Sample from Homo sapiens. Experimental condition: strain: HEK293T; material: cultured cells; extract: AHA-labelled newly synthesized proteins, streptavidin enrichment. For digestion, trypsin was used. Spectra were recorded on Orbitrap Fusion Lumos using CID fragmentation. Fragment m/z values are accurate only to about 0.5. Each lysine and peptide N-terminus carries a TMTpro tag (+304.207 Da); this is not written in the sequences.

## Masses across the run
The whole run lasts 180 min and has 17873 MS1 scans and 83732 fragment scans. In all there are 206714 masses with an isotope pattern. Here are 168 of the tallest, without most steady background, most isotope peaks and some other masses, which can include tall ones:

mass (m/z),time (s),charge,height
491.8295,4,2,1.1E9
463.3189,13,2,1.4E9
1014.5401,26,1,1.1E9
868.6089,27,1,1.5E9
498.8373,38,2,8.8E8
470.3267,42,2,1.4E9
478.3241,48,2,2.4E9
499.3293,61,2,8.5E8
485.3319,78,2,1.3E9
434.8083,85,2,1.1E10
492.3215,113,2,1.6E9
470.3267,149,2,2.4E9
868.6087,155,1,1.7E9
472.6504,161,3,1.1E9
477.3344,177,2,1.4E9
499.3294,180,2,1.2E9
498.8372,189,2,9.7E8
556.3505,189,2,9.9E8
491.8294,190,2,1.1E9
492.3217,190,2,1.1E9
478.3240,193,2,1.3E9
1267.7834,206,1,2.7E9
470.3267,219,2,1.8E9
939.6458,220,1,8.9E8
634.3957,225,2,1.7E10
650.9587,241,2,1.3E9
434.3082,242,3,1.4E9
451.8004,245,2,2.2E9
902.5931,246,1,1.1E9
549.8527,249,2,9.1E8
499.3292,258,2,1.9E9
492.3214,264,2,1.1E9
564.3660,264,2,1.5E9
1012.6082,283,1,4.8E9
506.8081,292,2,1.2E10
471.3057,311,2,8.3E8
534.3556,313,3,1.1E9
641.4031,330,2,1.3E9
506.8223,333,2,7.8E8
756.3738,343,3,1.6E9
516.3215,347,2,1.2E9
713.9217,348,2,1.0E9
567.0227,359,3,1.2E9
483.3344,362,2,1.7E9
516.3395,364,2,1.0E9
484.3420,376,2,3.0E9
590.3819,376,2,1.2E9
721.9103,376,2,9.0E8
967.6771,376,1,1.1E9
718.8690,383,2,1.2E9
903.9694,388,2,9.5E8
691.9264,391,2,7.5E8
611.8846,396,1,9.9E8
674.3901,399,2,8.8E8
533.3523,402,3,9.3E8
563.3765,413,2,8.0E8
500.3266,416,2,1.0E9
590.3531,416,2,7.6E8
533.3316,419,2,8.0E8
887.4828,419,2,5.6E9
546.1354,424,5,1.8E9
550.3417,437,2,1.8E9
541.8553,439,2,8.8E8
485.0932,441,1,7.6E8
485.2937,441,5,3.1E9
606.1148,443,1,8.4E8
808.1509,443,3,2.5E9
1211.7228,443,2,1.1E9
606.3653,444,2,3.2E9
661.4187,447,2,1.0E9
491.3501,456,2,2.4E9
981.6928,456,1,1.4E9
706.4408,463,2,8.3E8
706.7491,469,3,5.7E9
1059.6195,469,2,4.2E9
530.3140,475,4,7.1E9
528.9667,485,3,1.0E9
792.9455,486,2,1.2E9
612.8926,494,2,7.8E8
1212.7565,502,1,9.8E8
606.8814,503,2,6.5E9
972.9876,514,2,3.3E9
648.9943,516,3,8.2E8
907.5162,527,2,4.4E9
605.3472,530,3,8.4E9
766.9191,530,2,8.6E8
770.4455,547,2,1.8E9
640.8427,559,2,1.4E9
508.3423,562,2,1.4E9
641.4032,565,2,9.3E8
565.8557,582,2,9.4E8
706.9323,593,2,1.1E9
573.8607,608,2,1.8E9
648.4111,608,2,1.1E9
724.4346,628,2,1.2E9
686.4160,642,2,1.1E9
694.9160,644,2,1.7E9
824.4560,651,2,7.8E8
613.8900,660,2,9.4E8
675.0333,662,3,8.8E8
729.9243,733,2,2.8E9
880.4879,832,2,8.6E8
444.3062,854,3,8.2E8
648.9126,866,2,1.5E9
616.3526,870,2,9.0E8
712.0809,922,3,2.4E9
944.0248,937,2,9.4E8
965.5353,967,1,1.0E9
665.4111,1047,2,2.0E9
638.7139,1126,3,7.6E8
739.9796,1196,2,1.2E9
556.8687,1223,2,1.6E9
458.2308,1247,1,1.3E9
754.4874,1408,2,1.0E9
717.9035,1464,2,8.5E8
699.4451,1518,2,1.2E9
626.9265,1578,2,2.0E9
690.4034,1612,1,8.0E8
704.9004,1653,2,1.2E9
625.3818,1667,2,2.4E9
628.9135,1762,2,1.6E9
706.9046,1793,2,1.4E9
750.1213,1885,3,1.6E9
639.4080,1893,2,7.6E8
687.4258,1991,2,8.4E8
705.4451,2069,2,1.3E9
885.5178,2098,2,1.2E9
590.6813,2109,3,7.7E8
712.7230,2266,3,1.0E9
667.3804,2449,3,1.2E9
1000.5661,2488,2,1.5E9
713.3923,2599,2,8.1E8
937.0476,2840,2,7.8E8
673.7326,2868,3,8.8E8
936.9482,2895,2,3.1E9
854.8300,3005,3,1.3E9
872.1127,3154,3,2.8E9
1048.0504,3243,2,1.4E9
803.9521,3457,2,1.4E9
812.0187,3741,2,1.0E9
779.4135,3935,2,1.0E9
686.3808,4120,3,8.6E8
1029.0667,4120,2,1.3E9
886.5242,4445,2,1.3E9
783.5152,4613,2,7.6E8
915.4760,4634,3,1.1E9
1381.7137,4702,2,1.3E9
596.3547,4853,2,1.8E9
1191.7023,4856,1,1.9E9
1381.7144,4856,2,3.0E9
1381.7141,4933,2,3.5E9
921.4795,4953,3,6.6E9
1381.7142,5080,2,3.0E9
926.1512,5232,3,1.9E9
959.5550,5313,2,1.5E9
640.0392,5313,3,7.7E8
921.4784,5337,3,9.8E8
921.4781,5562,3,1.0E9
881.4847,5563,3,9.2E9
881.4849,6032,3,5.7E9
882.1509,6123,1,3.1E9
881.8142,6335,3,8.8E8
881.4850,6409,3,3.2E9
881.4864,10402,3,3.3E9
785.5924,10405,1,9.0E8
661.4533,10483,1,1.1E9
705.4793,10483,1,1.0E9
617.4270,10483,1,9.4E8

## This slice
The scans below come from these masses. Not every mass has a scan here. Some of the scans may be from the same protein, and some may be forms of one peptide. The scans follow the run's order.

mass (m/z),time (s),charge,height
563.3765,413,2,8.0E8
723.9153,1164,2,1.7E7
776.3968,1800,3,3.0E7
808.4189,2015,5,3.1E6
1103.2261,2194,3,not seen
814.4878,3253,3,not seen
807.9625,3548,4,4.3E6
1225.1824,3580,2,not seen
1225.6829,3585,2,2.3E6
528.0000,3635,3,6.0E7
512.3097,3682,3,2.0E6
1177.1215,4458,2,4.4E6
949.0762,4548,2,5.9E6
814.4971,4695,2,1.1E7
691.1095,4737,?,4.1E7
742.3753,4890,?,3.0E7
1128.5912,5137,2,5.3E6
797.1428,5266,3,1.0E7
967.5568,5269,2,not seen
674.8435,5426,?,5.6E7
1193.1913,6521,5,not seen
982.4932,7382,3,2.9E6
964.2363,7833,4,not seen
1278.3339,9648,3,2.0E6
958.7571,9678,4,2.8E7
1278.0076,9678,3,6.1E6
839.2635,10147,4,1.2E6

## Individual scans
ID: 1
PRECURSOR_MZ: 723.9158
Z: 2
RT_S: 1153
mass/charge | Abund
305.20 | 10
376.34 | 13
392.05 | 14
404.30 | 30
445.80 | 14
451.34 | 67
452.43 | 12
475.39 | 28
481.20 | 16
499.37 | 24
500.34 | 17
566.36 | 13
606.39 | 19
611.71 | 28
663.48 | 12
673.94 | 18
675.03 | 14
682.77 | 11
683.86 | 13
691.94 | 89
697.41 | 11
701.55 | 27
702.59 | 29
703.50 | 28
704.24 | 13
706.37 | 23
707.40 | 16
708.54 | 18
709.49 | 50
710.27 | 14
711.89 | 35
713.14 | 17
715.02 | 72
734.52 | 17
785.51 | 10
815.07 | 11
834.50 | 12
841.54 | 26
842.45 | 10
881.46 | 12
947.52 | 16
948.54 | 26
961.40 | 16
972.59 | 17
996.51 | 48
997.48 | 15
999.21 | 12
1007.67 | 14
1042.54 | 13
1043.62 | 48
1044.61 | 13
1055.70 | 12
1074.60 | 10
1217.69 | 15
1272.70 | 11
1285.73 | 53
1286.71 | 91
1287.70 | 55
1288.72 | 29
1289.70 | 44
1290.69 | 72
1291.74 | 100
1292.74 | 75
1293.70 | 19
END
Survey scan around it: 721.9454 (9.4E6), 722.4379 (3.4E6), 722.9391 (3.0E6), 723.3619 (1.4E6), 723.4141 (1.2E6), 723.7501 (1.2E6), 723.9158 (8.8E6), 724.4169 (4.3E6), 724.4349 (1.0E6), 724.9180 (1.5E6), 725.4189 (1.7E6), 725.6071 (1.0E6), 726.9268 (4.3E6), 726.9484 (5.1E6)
Marked peaks:
451.34 y1
566.36 y2
841.54 y5
972.59 y6
1043.62 y7
404.30 b1
475.39 b2
606.39 b3
663.48 b4
734.52 b5
881.46 b6
996.51 b7
376.34 a1
715.02 precursor-H2O^2
452.43 y1 M+1
842.45 y5 M+1
997.48 b7 M+1
1044.61 y7 M+1
Peptide: VAMGAFDK
How sure: 99%

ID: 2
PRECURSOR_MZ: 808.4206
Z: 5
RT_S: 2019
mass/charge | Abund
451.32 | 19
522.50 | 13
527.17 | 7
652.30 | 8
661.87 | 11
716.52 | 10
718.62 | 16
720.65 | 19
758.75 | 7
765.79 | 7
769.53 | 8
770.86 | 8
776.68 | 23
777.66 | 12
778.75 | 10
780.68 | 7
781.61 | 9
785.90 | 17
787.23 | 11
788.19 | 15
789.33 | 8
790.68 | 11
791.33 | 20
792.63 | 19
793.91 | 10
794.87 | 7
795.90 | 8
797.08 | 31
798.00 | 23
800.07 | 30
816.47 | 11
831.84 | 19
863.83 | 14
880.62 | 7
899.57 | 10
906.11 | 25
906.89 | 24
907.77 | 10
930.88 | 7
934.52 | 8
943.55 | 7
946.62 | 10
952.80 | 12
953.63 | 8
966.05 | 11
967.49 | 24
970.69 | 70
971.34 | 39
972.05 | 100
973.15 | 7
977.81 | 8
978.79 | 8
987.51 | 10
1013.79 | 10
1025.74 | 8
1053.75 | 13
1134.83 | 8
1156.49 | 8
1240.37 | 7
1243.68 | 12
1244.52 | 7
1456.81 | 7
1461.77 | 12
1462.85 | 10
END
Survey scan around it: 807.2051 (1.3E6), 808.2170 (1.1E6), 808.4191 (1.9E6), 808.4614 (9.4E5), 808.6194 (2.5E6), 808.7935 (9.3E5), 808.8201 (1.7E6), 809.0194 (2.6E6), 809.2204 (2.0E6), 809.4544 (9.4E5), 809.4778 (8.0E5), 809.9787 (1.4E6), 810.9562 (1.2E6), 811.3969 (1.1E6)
Marked peaks: none
Peptide: no peptide assigned

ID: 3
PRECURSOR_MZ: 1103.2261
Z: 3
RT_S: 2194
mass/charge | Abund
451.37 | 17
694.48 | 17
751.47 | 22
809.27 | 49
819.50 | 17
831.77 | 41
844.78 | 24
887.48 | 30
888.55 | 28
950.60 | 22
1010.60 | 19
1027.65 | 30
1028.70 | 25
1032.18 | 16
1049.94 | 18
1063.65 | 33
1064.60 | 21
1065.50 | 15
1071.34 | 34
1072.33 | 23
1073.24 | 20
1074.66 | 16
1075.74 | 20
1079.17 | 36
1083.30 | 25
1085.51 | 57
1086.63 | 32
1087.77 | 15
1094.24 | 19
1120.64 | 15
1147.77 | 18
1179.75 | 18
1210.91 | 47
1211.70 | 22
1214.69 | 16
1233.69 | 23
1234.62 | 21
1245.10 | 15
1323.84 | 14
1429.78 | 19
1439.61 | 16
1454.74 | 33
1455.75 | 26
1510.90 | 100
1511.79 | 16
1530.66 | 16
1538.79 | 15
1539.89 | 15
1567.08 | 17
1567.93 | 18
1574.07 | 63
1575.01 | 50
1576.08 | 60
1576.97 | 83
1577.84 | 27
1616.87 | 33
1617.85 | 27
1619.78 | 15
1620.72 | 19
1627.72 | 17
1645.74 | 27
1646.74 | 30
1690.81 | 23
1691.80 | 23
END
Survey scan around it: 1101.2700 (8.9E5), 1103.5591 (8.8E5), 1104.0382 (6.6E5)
Marked peaks:
887.48 y7
1616.87 y11
809.27 y11^2
844.78 y12^2
1094.24 y16^2
1245.10 y19^2
819.50 b4
950.60 b5
1063.65 b6
1120.64 b7
1233.69 b8
1619.78 b11
1690.81 b12
1210.91 b16^2
1323.84 b18^2
1567.08 b22^2
1064.60 b6 M+1
1234.62 b8 M+1
1617.85 y11 M+1
1691.80 b12 M+1
Peptide: QQEEMLGLQEEAPAEKPEEEDLR picked at isotope +1
How sure: 50%
Other candidates: QQEEMLGLQ[+0.9840]EEAPAEKPEEEDLR - 40%
Either deamidation, or the instrument picked a heavier isotope.

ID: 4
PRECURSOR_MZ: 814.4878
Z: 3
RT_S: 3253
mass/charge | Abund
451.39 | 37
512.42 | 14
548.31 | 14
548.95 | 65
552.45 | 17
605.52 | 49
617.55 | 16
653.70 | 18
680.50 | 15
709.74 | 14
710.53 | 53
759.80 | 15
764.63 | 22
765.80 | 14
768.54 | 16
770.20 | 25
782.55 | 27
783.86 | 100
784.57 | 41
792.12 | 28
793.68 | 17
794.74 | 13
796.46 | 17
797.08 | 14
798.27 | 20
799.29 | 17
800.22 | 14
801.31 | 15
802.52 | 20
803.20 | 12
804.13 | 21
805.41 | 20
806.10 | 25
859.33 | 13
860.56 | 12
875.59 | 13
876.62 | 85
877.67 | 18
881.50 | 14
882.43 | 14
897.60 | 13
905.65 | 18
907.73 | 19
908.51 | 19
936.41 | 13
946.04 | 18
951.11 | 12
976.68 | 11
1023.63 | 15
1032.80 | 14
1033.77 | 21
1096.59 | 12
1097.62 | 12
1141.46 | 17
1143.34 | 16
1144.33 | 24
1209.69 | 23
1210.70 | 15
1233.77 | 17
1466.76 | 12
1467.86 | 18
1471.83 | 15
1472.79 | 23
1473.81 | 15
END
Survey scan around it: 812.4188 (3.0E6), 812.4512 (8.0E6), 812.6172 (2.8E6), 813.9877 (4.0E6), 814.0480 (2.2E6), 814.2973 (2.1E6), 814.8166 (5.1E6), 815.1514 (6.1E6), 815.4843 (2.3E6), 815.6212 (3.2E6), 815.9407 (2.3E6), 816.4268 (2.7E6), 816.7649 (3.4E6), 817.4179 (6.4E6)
Marked peaks: none
Peptide: unassigned

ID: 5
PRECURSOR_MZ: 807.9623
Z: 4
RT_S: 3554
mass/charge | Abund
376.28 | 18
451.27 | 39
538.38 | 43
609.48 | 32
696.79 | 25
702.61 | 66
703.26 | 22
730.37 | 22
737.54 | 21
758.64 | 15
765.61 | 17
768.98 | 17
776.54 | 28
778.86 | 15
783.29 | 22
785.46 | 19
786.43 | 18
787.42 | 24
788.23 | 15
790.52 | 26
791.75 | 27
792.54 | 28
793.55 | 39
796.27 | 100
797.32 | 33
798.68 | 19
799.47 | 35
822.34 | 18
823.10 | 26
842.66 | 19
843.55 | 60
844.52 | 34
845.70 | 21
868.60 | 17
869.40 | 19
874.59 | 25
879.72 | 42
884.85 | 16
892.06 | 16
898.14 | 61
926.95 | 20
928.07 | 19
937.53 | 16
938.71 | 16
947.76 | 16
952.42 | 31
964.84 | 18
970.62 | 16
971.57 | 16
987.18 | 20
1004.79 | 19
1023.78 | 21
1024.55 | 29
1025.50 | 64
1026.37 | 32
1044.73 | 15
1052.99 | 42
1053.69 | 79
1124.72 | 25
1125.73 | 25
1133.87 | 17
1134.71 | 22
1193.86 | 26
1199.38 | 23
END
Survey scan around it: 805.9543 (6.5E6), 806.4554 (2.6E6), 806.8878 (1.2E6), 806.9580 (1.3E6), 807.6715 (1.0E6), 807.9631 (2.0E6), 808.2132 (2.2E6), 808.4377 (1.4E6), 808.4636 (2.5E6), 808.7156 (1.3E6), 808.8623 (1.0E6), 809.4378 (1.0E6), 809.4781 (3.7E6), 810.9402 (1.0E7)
Marked peaks:
451.27 y1
538.38 y2
609.48 y3
765.61 y13^2
947.76 y17^2
1052.99 y19^2
702.61 y19^3
1193.86 y22^2
796.27 y22^3
376.28 b1
730.37 b5
843.55 b6
1053.69 b8
1124.72 b9
793.55 b13^2
898.14 b26^3
822.34 b14^2 or y15^2
1004.79 y18^2 or b19-H2O^2
844.52 b6 M+1
Peptide: APVSALPLAPNHLGGGAVVLGAESHASK
How sure: 99%

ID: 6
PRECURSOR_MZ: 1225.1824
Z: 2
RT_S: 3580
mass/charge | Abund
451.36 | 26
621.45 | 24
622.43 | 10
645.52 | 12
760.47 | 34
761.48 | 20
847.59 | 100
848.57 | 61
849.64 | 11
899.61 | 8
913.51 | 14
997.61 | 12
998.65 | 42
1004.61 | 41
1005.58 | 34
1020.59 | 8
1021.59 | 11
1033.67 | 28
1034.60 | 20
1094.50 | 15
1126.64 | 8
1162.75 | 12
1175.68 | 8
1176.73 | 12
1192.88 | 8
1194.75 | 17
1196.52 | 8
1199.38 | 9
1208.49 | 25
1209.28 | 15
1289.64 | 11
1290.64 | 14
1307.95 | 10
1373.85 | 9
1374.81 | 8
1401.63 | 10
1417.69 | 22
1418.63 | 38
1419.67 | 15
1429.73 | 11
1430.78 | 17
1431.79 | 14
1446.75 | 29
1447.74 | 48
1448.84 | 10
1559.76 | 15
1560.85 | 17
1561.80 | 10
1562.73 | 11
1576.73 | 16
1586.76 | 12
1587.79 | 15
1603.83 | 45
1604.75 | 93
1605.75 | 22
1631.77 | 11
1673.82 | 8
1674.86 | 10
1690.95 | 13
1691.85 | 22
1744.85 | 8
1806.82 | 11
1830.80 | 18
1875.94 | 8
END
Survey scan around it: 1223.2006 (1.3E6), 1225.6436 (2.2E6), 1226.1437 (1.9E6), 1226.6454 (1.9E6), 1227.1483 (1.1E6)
Marked peaks:
451.36 y1
1429.73 y11
1020.59 b6
1417.69 b11
Peptide: TAVWEEGPGGELVIQQK
How sure: 60%
Other candidates: other - 40%

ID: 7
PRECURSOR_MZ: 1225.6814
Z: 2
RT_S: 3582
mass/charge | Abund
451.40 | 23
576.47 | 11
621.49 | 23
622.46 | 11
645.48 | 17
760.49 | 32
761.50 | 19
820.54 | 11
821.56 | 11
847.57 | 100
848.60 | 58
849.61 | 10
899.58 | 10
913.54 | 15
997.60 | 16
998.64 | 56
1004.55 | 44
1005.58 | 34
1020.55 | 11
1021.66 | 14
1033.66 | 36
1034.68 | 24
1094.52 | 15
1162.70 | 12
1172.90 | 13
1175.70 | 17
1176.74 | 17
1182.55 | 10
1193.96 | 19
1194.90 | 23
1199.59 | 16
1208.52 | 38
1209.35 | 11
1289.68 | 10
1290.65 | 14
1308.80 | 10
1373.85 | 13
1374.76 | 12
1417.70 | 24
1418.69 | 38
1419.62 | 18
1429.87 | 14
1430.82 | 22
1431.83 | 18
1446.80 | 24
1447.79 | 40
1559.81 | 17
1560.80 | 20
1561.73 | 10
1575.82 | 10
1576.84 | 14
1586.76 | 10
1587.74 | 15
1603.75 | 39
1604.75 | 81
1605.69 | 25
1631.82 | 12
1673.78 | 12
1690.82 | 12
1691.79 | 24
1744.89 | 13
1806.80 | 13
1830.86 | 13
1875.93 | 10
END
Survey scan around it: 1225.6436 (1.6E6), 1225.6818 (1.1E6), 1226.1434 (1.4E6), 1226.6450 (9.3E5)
Marked peaks:
451.40 y1
1033.66 y6
1162.70 y7
1373.85 y10
1430.82 y11
1559.81 y12
576.47 b3
1020.55 b6
1417.70 b11
1034.68 y6 M+1
1374.76 y10 M+1
1431.83 y11 M+1
1560.80 y12 M+1
Peptide: TAVWEEGPGGELVIQQ[+0.9840]K
How sure: 20%
Other candidates: TAVWEEGPGGELVIQ[+0.9840]QK - 15%; other - 65%

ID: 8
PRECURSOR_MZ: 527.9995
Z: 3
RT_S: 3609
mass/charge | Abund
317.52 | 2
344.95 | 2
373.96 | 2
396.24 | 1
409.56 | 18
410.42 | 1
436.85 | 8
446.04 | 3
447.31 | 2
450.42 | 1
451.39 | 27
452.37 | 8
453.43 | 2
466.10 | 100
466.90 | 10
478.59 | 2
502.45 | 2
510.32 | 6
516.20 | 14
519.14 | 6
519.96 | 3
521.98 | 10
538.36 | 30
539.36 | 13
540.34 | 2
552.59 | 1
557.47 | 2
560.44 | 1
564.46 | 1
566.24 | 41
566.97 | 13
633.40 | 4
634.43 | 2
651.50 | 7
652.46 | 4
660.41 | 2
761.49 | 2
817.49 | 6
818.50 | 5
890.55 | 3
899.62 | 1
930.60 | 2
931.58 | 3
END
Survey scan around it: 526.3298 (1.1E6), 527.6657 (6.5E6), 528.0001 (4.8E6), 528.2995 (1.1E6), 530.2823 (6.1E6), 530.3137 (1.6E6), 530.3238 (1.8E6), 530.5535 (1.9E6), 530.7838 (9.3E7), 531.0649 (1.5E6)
Marked peaks:
451.39 y1
651.50 y3
409.56 b4^2
931.58 b5
466.10 b5^2
516.20 b6^2
566.24 b7^2
633.40 y3-H2O
373.96 y4-H2O^2
521.98 precursor-H2O^3
452.37 y1 M+1
Peptide: DIRELVTK
How sure: 70%
Other candidates: AALQELLSK picked at isotope +1 - 5%; other - 25%
Another sequence also explains some of the peaks.

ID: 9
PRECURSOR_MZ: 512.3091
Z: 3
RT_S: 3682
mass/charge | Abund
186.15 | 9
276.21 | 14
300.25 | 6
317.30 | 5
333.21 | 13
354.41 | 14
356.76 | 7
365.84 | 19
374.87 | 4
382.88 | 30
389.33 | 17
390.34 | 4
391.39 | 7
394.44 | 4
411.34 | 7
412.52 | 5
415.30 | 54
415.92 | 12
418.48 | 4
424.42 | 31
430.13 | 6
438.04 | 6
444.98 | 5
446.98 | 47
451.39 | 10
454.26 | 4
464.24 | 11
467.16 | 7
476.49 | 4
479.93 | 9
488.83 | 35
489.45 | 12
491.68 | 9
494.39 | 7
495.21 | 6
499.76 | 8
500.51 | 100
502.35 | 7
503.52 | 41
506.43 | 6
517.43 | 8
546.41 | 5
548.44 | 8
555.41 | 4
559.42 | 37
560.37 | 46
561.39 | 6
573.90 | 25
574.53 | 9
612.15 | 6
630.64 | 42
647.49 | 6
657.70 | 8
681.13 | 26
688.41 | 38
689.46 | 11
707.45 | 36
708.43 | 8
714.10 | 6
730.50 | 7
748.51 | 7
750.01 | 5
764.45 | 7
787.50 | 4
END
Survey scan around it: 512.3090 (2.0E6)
Marked peaks:
276.21 y2
389.33 y3
502.35 y4
559.42 y5
688.41 y6
787.50 y7
394.44 y7^2
444.98 y8^2
546.41 b3
647.49 b4
748.51 b5
424.42 b6^2
488.83 b7^2
517.43 b8^2
573.90 b9^2
630.64 b10^2
681.13 b11^2
730.50 b5-H2O
479.93 b7-H2O^2
415.30 b6-H2O^2 or b2-H2O
390.34 y3 M+1
689.46 y6 M+1
Peptide: GALTTVEGLITR
How sure: 99%

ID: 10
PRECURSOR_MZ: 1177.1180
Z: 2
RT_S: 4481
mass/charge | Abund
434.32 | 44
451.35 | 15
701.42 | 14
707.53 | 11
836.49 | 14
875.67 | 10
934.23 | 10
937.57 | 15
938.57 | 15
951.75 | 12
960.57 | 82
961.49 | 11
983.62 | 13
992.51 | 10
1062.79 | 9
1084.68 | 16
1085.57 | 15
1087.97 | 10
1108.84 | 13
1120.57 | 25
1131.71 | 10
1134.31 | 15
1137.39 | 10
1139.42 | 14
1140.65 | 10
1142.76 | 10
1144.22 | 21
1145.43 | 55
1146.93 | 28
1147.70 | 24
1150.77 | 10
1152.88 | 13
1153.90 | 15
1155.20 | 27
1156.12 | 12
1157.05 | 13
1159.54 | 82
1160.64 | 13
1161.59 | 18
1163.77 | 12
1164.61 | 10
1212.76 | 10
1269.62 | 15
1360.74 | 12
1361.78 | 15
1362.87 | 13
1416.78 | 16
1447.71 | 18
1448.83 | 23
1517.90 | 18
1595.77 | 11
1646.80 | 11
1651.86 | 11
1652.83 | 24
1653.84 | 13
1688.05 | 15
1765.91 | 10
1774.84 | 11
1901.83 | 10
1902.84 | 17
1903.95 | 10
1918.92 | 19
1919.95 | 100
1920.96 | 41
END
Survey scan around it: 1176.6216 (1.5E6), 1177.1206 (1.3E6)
Marked peaks: none
Peptide: no peptide assigned

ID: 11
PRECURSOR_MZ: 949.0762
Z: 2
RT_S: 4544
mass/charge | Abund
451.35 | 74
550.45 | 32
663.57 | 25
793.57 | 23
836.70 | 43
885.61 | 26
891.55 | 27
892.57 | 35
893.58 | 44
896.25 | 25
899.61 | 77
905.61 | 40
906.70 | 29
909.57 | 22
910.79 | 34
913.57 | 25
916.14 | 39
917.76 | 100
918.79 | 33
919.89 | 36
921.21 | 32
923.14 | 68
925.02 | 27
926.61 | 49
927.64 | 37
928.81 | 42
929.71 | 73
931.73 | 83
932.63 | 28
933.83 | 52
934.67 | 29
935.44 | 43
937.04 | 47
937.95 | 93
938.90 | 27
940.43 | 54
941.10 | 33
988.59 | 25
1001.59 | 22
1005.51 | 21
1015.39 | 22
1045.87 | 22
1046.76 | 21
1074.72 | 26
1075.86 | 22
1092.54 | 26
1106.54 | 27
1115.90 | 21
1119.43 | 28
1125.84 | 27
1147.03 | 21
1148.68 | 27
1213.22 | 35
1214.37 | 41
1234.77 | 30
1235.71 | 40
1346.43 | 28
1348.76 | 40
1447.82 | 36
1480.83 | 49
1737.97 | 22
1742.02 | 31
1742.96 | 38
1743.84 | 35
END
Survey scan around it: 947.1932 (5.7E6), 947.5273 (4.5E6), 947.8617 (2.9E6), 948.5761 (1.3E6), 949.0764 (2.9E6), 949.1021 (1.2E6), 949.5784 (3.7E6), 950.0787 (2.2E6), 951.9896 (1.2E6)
Marked peaks:
451.35 y1
550.45 y2
663.57 y3
891.55 y5
893.58 b6
1234.77 b9
1074.72 y7-NH3
988.59 b7-H2O
940.43 precursor-H2O^2
1075.86 y7-NH3 M+1
Peptide: LSATESIVEIVK
How sure: 90%

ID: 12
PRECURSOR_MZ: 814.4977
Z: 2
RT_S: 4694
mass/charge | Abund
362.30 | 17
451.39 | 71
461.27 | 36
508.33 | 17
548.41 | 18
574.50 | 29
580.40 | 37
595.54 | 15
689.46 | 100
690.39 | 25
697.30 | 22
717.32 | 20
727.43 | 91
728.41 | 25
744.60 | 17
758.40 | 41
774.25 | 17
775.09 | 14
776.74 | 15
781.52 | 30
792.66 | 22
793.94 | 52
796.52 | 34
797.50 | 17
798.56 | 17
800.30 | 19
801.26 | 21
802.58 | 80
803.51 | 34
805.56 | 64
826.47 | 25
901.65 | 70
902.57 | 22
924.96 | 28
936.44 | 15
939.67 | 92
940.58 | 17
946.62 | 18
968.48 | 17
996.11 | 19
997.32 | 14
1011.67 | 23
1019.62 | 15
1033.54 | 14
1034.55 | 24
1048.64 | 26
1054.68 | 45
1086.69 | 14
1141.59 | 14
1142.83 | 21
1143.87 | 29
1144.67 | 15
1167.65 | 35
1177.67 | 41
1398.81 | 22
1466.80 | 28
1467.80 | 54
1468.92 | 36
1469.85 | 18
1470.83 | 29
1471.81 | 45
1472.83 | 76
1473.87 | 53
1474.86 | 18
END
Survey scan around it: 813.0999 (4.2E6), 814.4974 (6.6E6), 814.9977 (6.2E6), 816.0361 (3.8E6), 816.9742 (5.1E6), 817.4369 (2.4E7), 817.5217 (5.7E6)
Marked peaks:
451.39 y1
580.40 y2
727.43 y3
826.47 y4
939.67 y5
1054.68 y6
1167.65 y7
362.30 b1
461.27 b2
574.50 b3
689.46 b4
802.58 b5
901.65 b6
1048.64 b7
1177.67 b8
805.56 precursor-H2O^2
690.39 b4 M+1
728.41 y3 M+1
803.51 b5 M+1
902.57 b6 M+1
940.58 y5 M+1
Peptide: GVIDLVFEK
How sure: 99%

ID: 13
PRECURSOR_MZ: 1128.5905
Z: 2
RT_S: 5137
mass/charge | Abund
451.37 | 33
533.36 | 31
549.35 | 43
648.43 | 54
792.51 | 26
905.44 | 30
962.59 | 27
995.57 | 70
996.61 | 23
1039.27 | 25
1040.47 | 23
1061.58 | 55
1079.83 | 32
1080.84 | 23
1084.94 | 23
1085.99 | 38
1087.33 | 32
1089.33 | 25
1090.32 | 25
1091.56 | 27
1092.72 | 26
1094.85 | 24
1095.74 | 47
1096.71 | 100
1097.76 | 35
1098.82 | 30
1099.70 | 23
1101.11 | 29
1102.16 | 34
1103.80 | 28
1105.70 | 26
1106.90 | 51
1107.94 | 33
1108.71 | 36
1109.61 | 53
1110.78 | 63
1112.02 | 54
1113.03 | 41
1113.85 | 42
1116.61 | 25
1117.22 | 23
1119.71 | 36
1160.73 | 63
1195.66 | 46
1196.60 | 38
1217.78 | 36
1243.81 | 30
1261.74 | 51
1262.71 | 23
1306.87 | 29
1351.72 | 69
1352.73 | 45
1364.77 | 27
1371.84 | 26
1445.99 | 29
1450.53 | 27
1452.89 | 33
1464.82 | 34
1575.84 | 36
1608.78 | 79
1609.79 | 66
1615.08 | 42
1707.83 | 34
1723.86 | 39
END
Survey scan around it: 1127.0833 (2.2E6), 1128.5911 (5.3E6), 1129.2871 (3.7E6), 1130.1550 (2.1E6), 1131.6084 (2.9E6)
Marked peaks:
549.35 y4
995.57 y8
1096.71 y9
1195.66 y10
1351.72 y12
1464.82 y13
1608.78 y15
1723.86 y16
533.36 b2
648.43 b3
792.51 b5
905.44 b6
962.59 b7
1061.58 b8
1160.73 b9
1261.74 b10
1707.83 b14
1119.71 precursor-H2O^2
996.61 y8 M+1
1097.76 y9 M+1
1196.60 y10 M+1
1262.71 b10 M+1
1352.73 y12 M+1
1609.79 y15 M+1
Peptide: LDDGSIGVVTPYADQVFR
How sure: 99%

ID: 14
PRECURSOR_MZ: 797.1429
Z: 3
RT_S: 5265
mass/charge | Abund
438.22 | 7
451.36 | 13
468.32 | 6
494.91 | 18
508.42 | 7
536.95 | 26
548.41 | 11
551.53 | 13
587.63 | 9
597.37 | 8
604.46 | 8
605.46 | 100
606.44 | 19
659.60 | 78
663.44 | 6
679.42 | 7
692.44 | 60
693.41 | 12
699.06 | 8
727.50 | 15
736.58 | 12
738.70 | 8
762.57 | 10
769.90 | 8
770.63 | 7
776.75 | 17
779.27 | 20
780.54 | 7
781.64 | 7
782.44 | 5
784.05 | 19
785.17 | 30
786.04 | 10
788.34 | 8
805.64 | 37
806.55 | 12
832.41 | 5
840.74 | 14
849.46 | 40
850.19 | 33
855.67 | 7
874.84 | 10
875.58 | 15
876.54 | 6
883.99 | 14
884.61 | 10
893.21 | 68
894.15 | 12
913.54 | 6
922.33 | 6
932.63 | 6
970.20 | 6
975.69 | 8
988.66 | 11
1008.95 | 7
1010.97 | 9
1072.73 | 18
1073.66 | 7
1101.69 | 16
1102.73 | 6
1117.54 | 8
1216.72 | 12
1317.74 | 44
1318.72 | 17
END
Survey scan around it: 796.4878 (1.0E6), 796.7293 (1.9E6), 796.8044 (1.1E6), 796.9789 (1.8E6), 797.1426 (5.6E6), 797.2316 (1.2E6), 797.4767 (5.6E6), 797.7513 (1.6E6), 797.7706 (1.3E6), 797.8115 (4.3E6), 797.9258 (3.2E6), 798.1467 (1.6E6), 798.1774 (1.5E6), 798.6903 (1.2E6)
Marked peaks:
451.36 y1
508.42 y2
605.46 y3
692.44 y4
805.64 y5
975.69 y7
1072.73 y8
536.95 y8^2
587.63 y9^2
663.44 b3
762.57 b4
875.58 b5
988.66 b6
1101.69 b7
551.53 b7^2
1216.72 b8
1317.74 b9
659.60 b9^2
736.58 b11^2
849.46 b13^2
893.21 b14^2
699.06 b10-H2O^2
727.50 b11-H2O^2
784.05 b12-H2O^2
840.74 b13-H2O^2
932.63 b15-H2O^2
606.44 y3 M+1
693.41 y4 M+1
806.55 y5 M+1
876.54 b5 M+1
1073.66 y8 M+1
1102.73 b7 M+1
1318.72 b9 M+1
Peptide: ETQVILLDTPGIISPGK
How sure: 99%

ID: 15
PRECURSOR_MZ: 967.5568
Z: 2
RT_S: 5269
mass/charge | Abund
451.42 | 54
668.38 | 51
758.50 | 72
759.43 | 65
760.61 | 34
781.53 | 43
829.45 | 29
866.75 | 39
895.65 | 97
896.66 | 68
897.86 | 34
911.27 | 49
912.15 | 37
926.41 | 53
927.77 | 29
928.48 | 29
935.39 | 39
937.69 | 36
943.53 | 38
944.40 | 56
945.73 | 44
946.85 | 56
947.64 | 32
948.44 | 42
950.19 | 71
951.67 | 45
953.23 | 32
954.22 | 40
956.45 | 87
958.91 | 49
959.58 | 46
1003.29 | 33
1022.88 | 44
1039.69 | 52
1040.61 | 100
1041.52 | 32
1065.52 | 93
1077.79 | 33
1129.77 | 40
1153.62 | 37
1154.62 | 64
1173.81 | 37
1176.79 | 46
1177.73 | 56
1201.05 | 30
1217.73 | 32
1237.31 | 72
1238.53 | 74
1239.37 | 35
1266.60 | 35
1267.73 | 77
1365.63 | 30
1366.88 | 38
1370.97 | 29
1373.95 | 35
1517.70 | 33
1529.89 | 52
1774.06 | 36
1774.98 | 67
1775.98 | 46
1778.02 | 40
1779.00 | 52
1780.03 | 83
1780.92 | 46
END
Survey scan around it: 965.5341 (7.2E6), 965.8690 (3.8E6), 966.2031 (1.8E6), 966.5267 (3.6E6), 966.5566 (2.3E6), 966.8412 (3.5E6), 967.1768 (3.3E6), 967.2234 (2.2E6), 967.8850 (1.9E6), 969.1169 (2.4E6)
Marked peaks:
758.50 y6
829.45 y7
1039.69 y9
1153.62 y10
1266.60 y11
1365.63 y12
668.38 b3
781.53 b4
895.65 b5
1176.79 b8
958.91 precursor-H2O^2
896.66 b5 M+1
Peptide: TYVLNPLAPEFIPR
How sure: 90%

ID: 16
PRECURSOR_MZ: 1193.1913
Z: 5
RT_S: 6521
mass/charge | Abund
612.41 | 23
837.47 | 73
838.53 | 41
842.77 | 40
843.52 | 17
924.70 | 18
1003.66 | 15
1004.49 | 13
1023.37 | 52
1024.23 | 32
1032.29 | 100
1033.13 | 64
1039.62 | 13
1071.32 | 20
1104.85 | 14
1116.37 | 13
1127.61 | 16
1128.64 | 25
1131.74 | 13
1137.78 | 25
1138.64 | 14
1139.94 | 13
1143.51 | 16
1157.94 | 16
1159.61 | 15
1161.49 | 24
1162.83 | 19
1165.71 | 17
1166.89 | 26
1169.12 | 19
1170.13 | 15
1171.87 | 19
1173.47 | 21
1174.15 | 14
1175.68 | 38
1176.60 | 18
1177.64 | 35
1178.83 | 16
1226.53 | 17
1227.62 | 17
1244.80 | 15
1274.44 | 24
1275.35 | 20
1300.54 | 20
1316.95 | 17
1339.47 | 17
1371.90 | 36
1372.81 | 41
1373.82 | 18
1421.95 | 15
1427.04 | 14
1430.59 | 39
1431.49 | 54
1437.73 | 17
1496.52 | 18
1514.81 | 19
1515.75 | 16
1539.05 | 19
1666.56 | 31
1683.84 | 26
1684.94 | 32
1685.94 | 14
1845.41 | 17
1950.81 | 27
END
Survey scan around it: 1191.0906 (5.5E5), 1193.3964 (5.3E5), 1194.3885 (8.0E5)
Marked peaks: none
Peptide: not identified

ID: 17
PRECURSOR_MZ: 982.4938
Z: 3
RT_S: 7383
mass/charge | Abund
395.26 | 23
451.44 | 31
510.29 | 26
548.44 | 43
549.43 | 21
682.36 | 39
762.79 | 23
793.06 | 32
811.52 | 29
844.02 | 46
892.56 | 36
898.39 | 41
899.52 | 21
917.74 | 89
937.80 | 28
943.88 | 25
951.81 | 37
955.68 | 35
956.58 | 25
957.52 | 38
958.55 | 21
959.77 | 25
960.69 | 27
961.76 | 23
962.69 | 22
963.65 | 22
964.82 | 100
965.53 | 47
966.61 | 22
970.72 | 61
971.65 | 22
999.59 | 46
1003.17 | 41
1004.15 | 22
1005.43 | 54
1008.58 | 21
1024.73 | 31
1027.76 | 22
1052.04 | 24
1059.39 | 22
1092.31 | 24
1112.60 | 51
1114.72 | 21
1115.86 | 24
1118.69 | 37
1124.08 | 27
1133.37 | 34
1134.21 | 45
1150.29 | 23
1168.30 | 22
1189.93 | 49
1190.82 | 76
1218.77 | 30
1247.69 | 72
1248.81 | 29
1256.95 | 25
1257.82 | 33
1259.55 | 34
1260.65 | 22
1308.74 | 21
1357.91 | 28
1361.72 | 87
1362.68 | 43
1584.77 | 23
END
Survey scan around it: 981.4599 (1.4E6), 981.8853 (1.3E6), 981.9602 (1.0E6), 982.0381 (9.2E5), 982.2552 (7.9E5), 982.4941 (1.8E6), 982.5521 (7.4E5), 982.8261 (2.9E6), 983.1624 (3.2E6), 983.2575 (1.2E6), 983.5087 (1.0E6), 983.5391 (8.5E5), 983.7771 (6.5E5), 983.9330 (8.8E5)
Marked peaks:
395.26 y3
510.29 y4
682.36 y6
811.52 y7
898.39 y8
999.59 y9
1112.60 y10
1259.55 y11
1584.77 y14
793.06 y14^2
1027.76 y18^2
1092.31 y19^2
892.56 b5
1005.43 b6
1118.69 b7
1247.69 b8
1361.72 b9
844.02 b12^2
917.74 b13^2
1024.73 b15^2
1168.30 b18^2
1218.77 b19^2
1357.91 b21^2
899.52 y8 M+1
1248.81 b8 M+1
1260.65 y11 M+1
1362.68 b9 M+1
Peptide: LSEEEILENPDLFLTSEATDYGR
How sure: 99%

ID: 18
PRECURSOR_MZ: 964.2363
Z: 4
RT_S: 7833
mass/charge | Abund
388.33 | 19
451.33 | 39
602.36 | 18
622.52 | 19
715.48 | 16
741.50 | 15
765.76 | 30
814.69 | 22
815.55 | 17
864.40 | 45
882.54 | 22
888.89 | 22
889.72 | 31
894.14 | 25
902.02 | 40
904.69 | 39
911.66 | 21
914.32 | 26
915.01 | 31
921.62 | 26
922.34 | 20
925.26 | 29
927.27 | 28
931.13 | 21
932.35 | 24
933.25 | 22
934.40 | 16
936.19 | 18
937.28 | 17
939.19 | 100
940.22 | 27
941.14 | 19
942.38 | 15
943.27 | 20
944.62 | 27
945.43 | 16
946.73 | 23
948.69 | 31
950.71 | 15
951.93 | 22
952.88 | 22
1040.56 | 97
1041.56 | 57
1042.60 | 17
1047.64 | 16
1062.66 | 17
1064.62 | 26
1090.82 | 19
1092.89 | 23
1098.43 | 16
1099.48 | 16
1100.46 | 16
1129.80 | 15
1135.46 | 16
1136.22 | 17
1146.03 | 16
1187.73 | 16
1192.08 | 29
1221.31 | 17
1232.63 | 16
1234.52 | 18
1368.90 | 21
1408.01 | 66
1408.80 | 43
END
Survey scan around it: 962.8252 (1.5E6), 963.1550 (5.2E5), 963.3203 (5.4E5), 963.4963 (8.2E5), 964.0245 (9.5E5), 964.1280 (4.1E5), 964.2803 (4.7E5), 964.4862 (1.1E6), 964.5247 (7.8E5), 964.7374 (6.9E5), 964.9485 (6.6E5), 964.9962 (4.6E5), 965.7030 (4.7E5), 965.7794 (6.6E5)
Marked peaks:
602.36 y6
715.48 y7
1040.56 y10
894.14 y14^2
944.62 y22^3
1408.01 b19^2
1041.56 y10 M+1
Peptide: AALMFANAEEEFFYEEQGKPEVLGGPDTR
How sure: 90%

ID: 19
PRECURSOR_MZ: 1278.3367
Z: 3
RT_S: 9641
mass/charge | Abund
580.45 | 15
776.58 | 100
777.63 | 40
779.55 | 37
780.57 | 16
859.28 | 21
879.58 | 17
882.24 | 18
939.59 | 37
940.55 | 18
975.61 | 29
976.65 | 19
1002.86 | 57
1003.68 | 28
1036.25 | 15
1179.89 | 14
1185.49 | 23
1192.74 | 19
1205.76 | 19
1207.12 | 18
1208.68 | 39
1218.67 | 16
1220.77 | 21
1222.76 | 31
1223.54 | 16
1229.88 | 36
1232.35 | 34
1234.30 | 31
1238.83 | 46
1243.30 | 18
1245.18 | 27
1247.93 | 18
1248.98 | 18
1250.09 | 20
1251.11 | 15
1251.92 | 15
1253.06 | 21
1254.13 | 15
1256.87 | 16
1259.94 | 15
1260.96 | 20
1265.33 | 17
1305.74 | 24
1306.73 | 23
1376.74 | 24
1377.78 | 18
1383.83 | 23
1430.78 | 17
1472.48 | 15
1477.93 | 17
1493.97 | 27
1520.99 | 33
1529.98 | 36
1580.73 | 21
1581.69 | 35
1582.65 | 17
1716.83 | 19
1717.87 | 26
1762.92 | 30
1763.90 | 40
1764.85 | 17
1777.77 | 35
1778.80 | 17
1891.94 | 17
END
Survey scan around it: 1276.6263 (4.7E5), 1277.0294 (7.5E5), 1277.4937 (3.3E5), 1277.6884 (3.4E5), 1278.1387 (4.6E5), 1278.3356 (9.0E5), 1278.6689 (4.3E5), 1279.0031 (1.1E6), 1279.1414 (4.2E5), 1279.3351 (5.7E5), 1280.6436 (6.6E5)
Marked peaks:
580.45 y2
776.58 y4
939.59 y5
1430.78 y9
1716.83 y13
1036.25 y16^2
879.58 b6
1192.74 b9
1305.74 b10
1376.74 b11
1762.92 b15
882.24 b15^2
1002.86 b17^2
1477.93 y25^2 or b12
777.63 y4 M+1
940.55 y5 M+1
1306.73 b10 M+1
1377.78 b11 M+1
1763.90 b15 M+1
Peptide: AFAGDIANQLATDAVQILGGN[+0.9840]GFNTEYPVEK
How sure: 65%
Other candidates: other - 35%

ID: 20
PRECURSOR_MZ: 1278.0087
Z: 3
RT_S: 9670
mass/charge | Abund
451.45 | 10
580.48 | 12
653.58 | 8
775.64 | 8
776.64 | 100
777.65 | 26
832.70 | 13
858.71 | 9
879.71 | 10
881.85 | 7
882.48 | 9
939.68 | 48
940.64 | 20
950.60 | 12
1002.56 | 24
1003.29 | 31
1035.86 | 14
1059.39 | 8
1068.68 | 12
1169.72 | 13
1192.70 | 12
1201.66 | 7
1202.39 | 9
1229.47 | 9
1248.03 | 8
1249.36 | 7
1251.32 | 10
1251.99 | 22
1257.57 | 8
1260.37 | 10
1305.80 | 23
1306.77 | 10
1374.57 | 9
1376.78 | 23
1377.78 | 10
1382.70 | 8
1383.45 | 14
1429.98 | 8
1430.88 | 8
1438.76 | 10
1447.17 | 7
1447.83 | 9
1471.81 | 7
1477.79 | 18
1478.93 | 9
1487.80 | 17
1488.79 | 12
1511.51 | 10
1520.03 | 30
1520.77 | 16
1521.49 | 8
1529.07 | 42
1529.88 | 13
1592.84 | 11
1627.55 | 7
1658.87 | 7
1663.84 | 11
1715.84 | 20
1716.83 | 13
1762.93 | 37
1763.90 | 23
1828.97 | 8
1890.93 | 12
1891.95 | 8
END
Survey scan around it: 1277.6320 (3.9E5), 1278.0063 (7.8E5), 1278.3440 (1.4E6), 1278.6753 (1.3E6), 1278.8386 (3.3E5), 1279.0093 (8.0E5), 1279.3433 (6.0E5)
Marked peaks:
451.45 y1
580.48 y2
776.64 y4
939.68 y5
1068.68 y6
1169.72 y7
1430.88 y9
1487.80 y10
1658.87 y12
1715.84 y13
858.71 y13^2
1828.97 y14
1035.86 y16^2
879.71 b6
950.60 b7
1192.70 b9
1305.80 b10
653.58 b10^2
1376.78 b11
1477.79 b12
1592.84 b13
1663.84 b14
832.70 b14^2
1762.93 b15
881.85 b15^2
1890.93 b16
1002.56 b17^2
1059.39 b18^2
1201.66 b22^2
1382.70 b25^2
1447.17 b26^2
1529.07 b27^2
1520.03 b27-H2O^2
777.65 y4 M+1
940.64 y5 M+1
1306.77 b10 M+1
1377.78 b11 M+1
1478.93 b12 M+1
1488.79 y10 M+1
1716.83 y13 M+1
1763.90 b15 M+1
1891.95 b16 M+1
Peptide: AFAGDIANQLATDAVQILGGNGFNTEYPVEK
How sure: 99%

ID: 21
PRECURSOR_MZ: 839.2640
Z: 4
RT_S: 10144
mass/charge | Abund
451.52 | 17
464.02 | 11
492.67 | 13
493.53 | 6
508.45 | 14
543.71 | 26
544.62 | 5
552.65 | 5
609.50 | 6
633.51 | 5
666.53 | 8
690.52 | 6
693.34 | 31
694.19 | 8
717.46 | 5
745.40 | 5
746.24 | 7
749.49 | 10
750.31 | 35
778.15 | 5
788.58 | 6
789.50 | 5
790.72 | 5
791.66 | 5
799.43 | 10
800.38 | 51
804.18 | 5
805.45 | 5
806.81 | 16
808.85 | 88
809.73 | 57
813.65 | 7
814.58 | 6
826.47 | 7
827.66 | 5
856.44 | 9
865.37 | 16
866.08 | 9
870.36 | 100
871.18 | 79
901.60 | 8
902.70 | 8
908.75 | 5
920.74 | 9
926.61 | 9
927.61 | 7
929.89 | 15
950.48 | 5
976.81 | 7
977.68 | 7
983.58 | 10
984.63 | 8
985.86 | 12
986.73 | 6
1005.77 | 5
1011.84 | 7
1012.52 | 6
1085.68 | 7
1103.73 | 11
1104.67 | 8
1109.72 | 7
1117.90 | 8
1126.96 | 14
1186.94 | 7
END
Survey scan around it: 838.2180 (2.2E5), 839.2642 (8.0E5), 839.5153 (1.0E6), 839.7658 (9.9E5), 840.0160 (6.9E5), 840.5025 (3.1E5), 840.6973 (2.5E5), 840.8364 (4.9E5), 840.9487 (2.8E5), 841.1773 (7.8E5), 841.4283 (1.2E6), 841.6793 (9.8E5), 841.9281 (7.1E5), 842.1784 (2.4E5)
Marked peaks:
508.45 y2
609.50 y3
666.53 y4
926.61 y6
464.02 y6^2
983.58 y7
808.85 y13^2
865.37 y14^2
985.86 y16^2
717.46 b4
788.58 b5
901.60 b6
1103.73 b8
749.49 b12^2
813.65 b13^2
870.36 b14^2
1085.68 b8-H2O
451.52 y1 or b6^2
1104.67 b8 M+1
Peptide: EAVLAITTPLAIQLPPVLIIGPYGTGK
How sure: 99%

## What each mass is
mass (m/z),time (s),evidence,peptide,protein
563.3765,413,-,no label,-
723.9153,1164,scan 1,VAMGAFDK,ACADM
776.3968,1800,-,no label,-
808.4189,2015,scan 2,no label,-
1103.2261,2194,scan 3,QQEEMLGLQEEAPAEKPEEEDLR picked at isotope +1 (uncertain),ZPR1
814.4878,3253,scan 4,no label,-
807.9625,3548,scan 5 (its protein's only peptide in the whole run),APVSALPLAPNHLGGGAVVLGAESHASK,STX5 (rests on one peptide)
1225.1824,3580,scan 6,TAVWEEGPGGELVIQQK (uncertain),"ERAL1, if the peptide is right"
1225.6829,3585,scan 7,TAVWEEGPGGELVIQQ[+0.9840]K (only a guess),"ERAL1, if the peptide is right"
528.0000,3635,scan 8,DIRELVTK (uncertain),"ZPR1, if the peptide is right"
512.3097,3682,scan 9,GALTTVEGLITR,ZPR1
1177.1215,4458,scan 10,no label,-
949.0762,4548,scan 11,LSATESIVEIVK,EIF4G3
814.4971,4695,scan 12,GVIDLVFEK,EIF4G3
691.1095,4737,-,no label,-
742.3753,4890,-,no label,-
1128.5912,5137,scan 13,LDDGSIGVVTPYADQVFR,HELZ
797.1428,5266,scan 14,ETQVILLDTPGIISPGK,ERAL1
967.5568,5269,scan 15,TYVLNPLAPEFIPR,HELZ
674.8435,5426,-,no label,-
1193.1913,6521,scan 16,no label,-
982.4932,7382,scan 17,LSEEEILENPDLFLTSEATDYGR,RCN2
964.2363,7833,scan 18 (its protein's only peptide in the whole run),AALMFANAEEEFFYEEQGKPEVLGGPDTR,BCCIP (or a close relative) (rests on one peptide)
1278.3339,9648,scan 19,AFAGDIANQLATDAVQILGGN[+0.9840]GFNTEYPVEK (uncertain),"ACADM, if the peptide is right"
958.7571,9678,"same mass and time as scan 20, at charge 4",AFAGDIANQLATDAVQILGGNGFNTEYPVEK,ACADM
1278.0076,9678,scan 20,AFAGDIANQLATDAVQILGGNGFNTEYPVEK,ACADM
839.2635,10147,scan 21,EAVLAITTPLAIQLPPVLIIGPYGTGK,HELZ

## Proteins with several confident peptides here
- Scans 1 and 20: 2 peptides of Medium-chain specific acyl-CoA dehydrogenase, mitochondrial (ACADM, P11310). These scans cover residues 272-279 and 359-389 of its 421 residues. Scan 19 may belong here too.
- Scans 3 and 9: 2 peptides of Zinc finger protein ZPR1 (ZPR1, O75312). These scans cover residues 141-152 and 227-249 of its 459 residues. Scan 8 may belong here too.
- Scans 11 and 12: 2 peptides of Eukaryotic translation initiation factor 4 gamma 3 (EIF4G3, O43432). These scans cover residues 366-377 and 790-798 of its 1585 residues.
- Scans 13, 15 and 21: 3 peptides of Probable helicase with zinc finger domain (HELZ, P42694). These scans cover residues 648-674, 945-962 and 1097-1110 of its 1942 residues.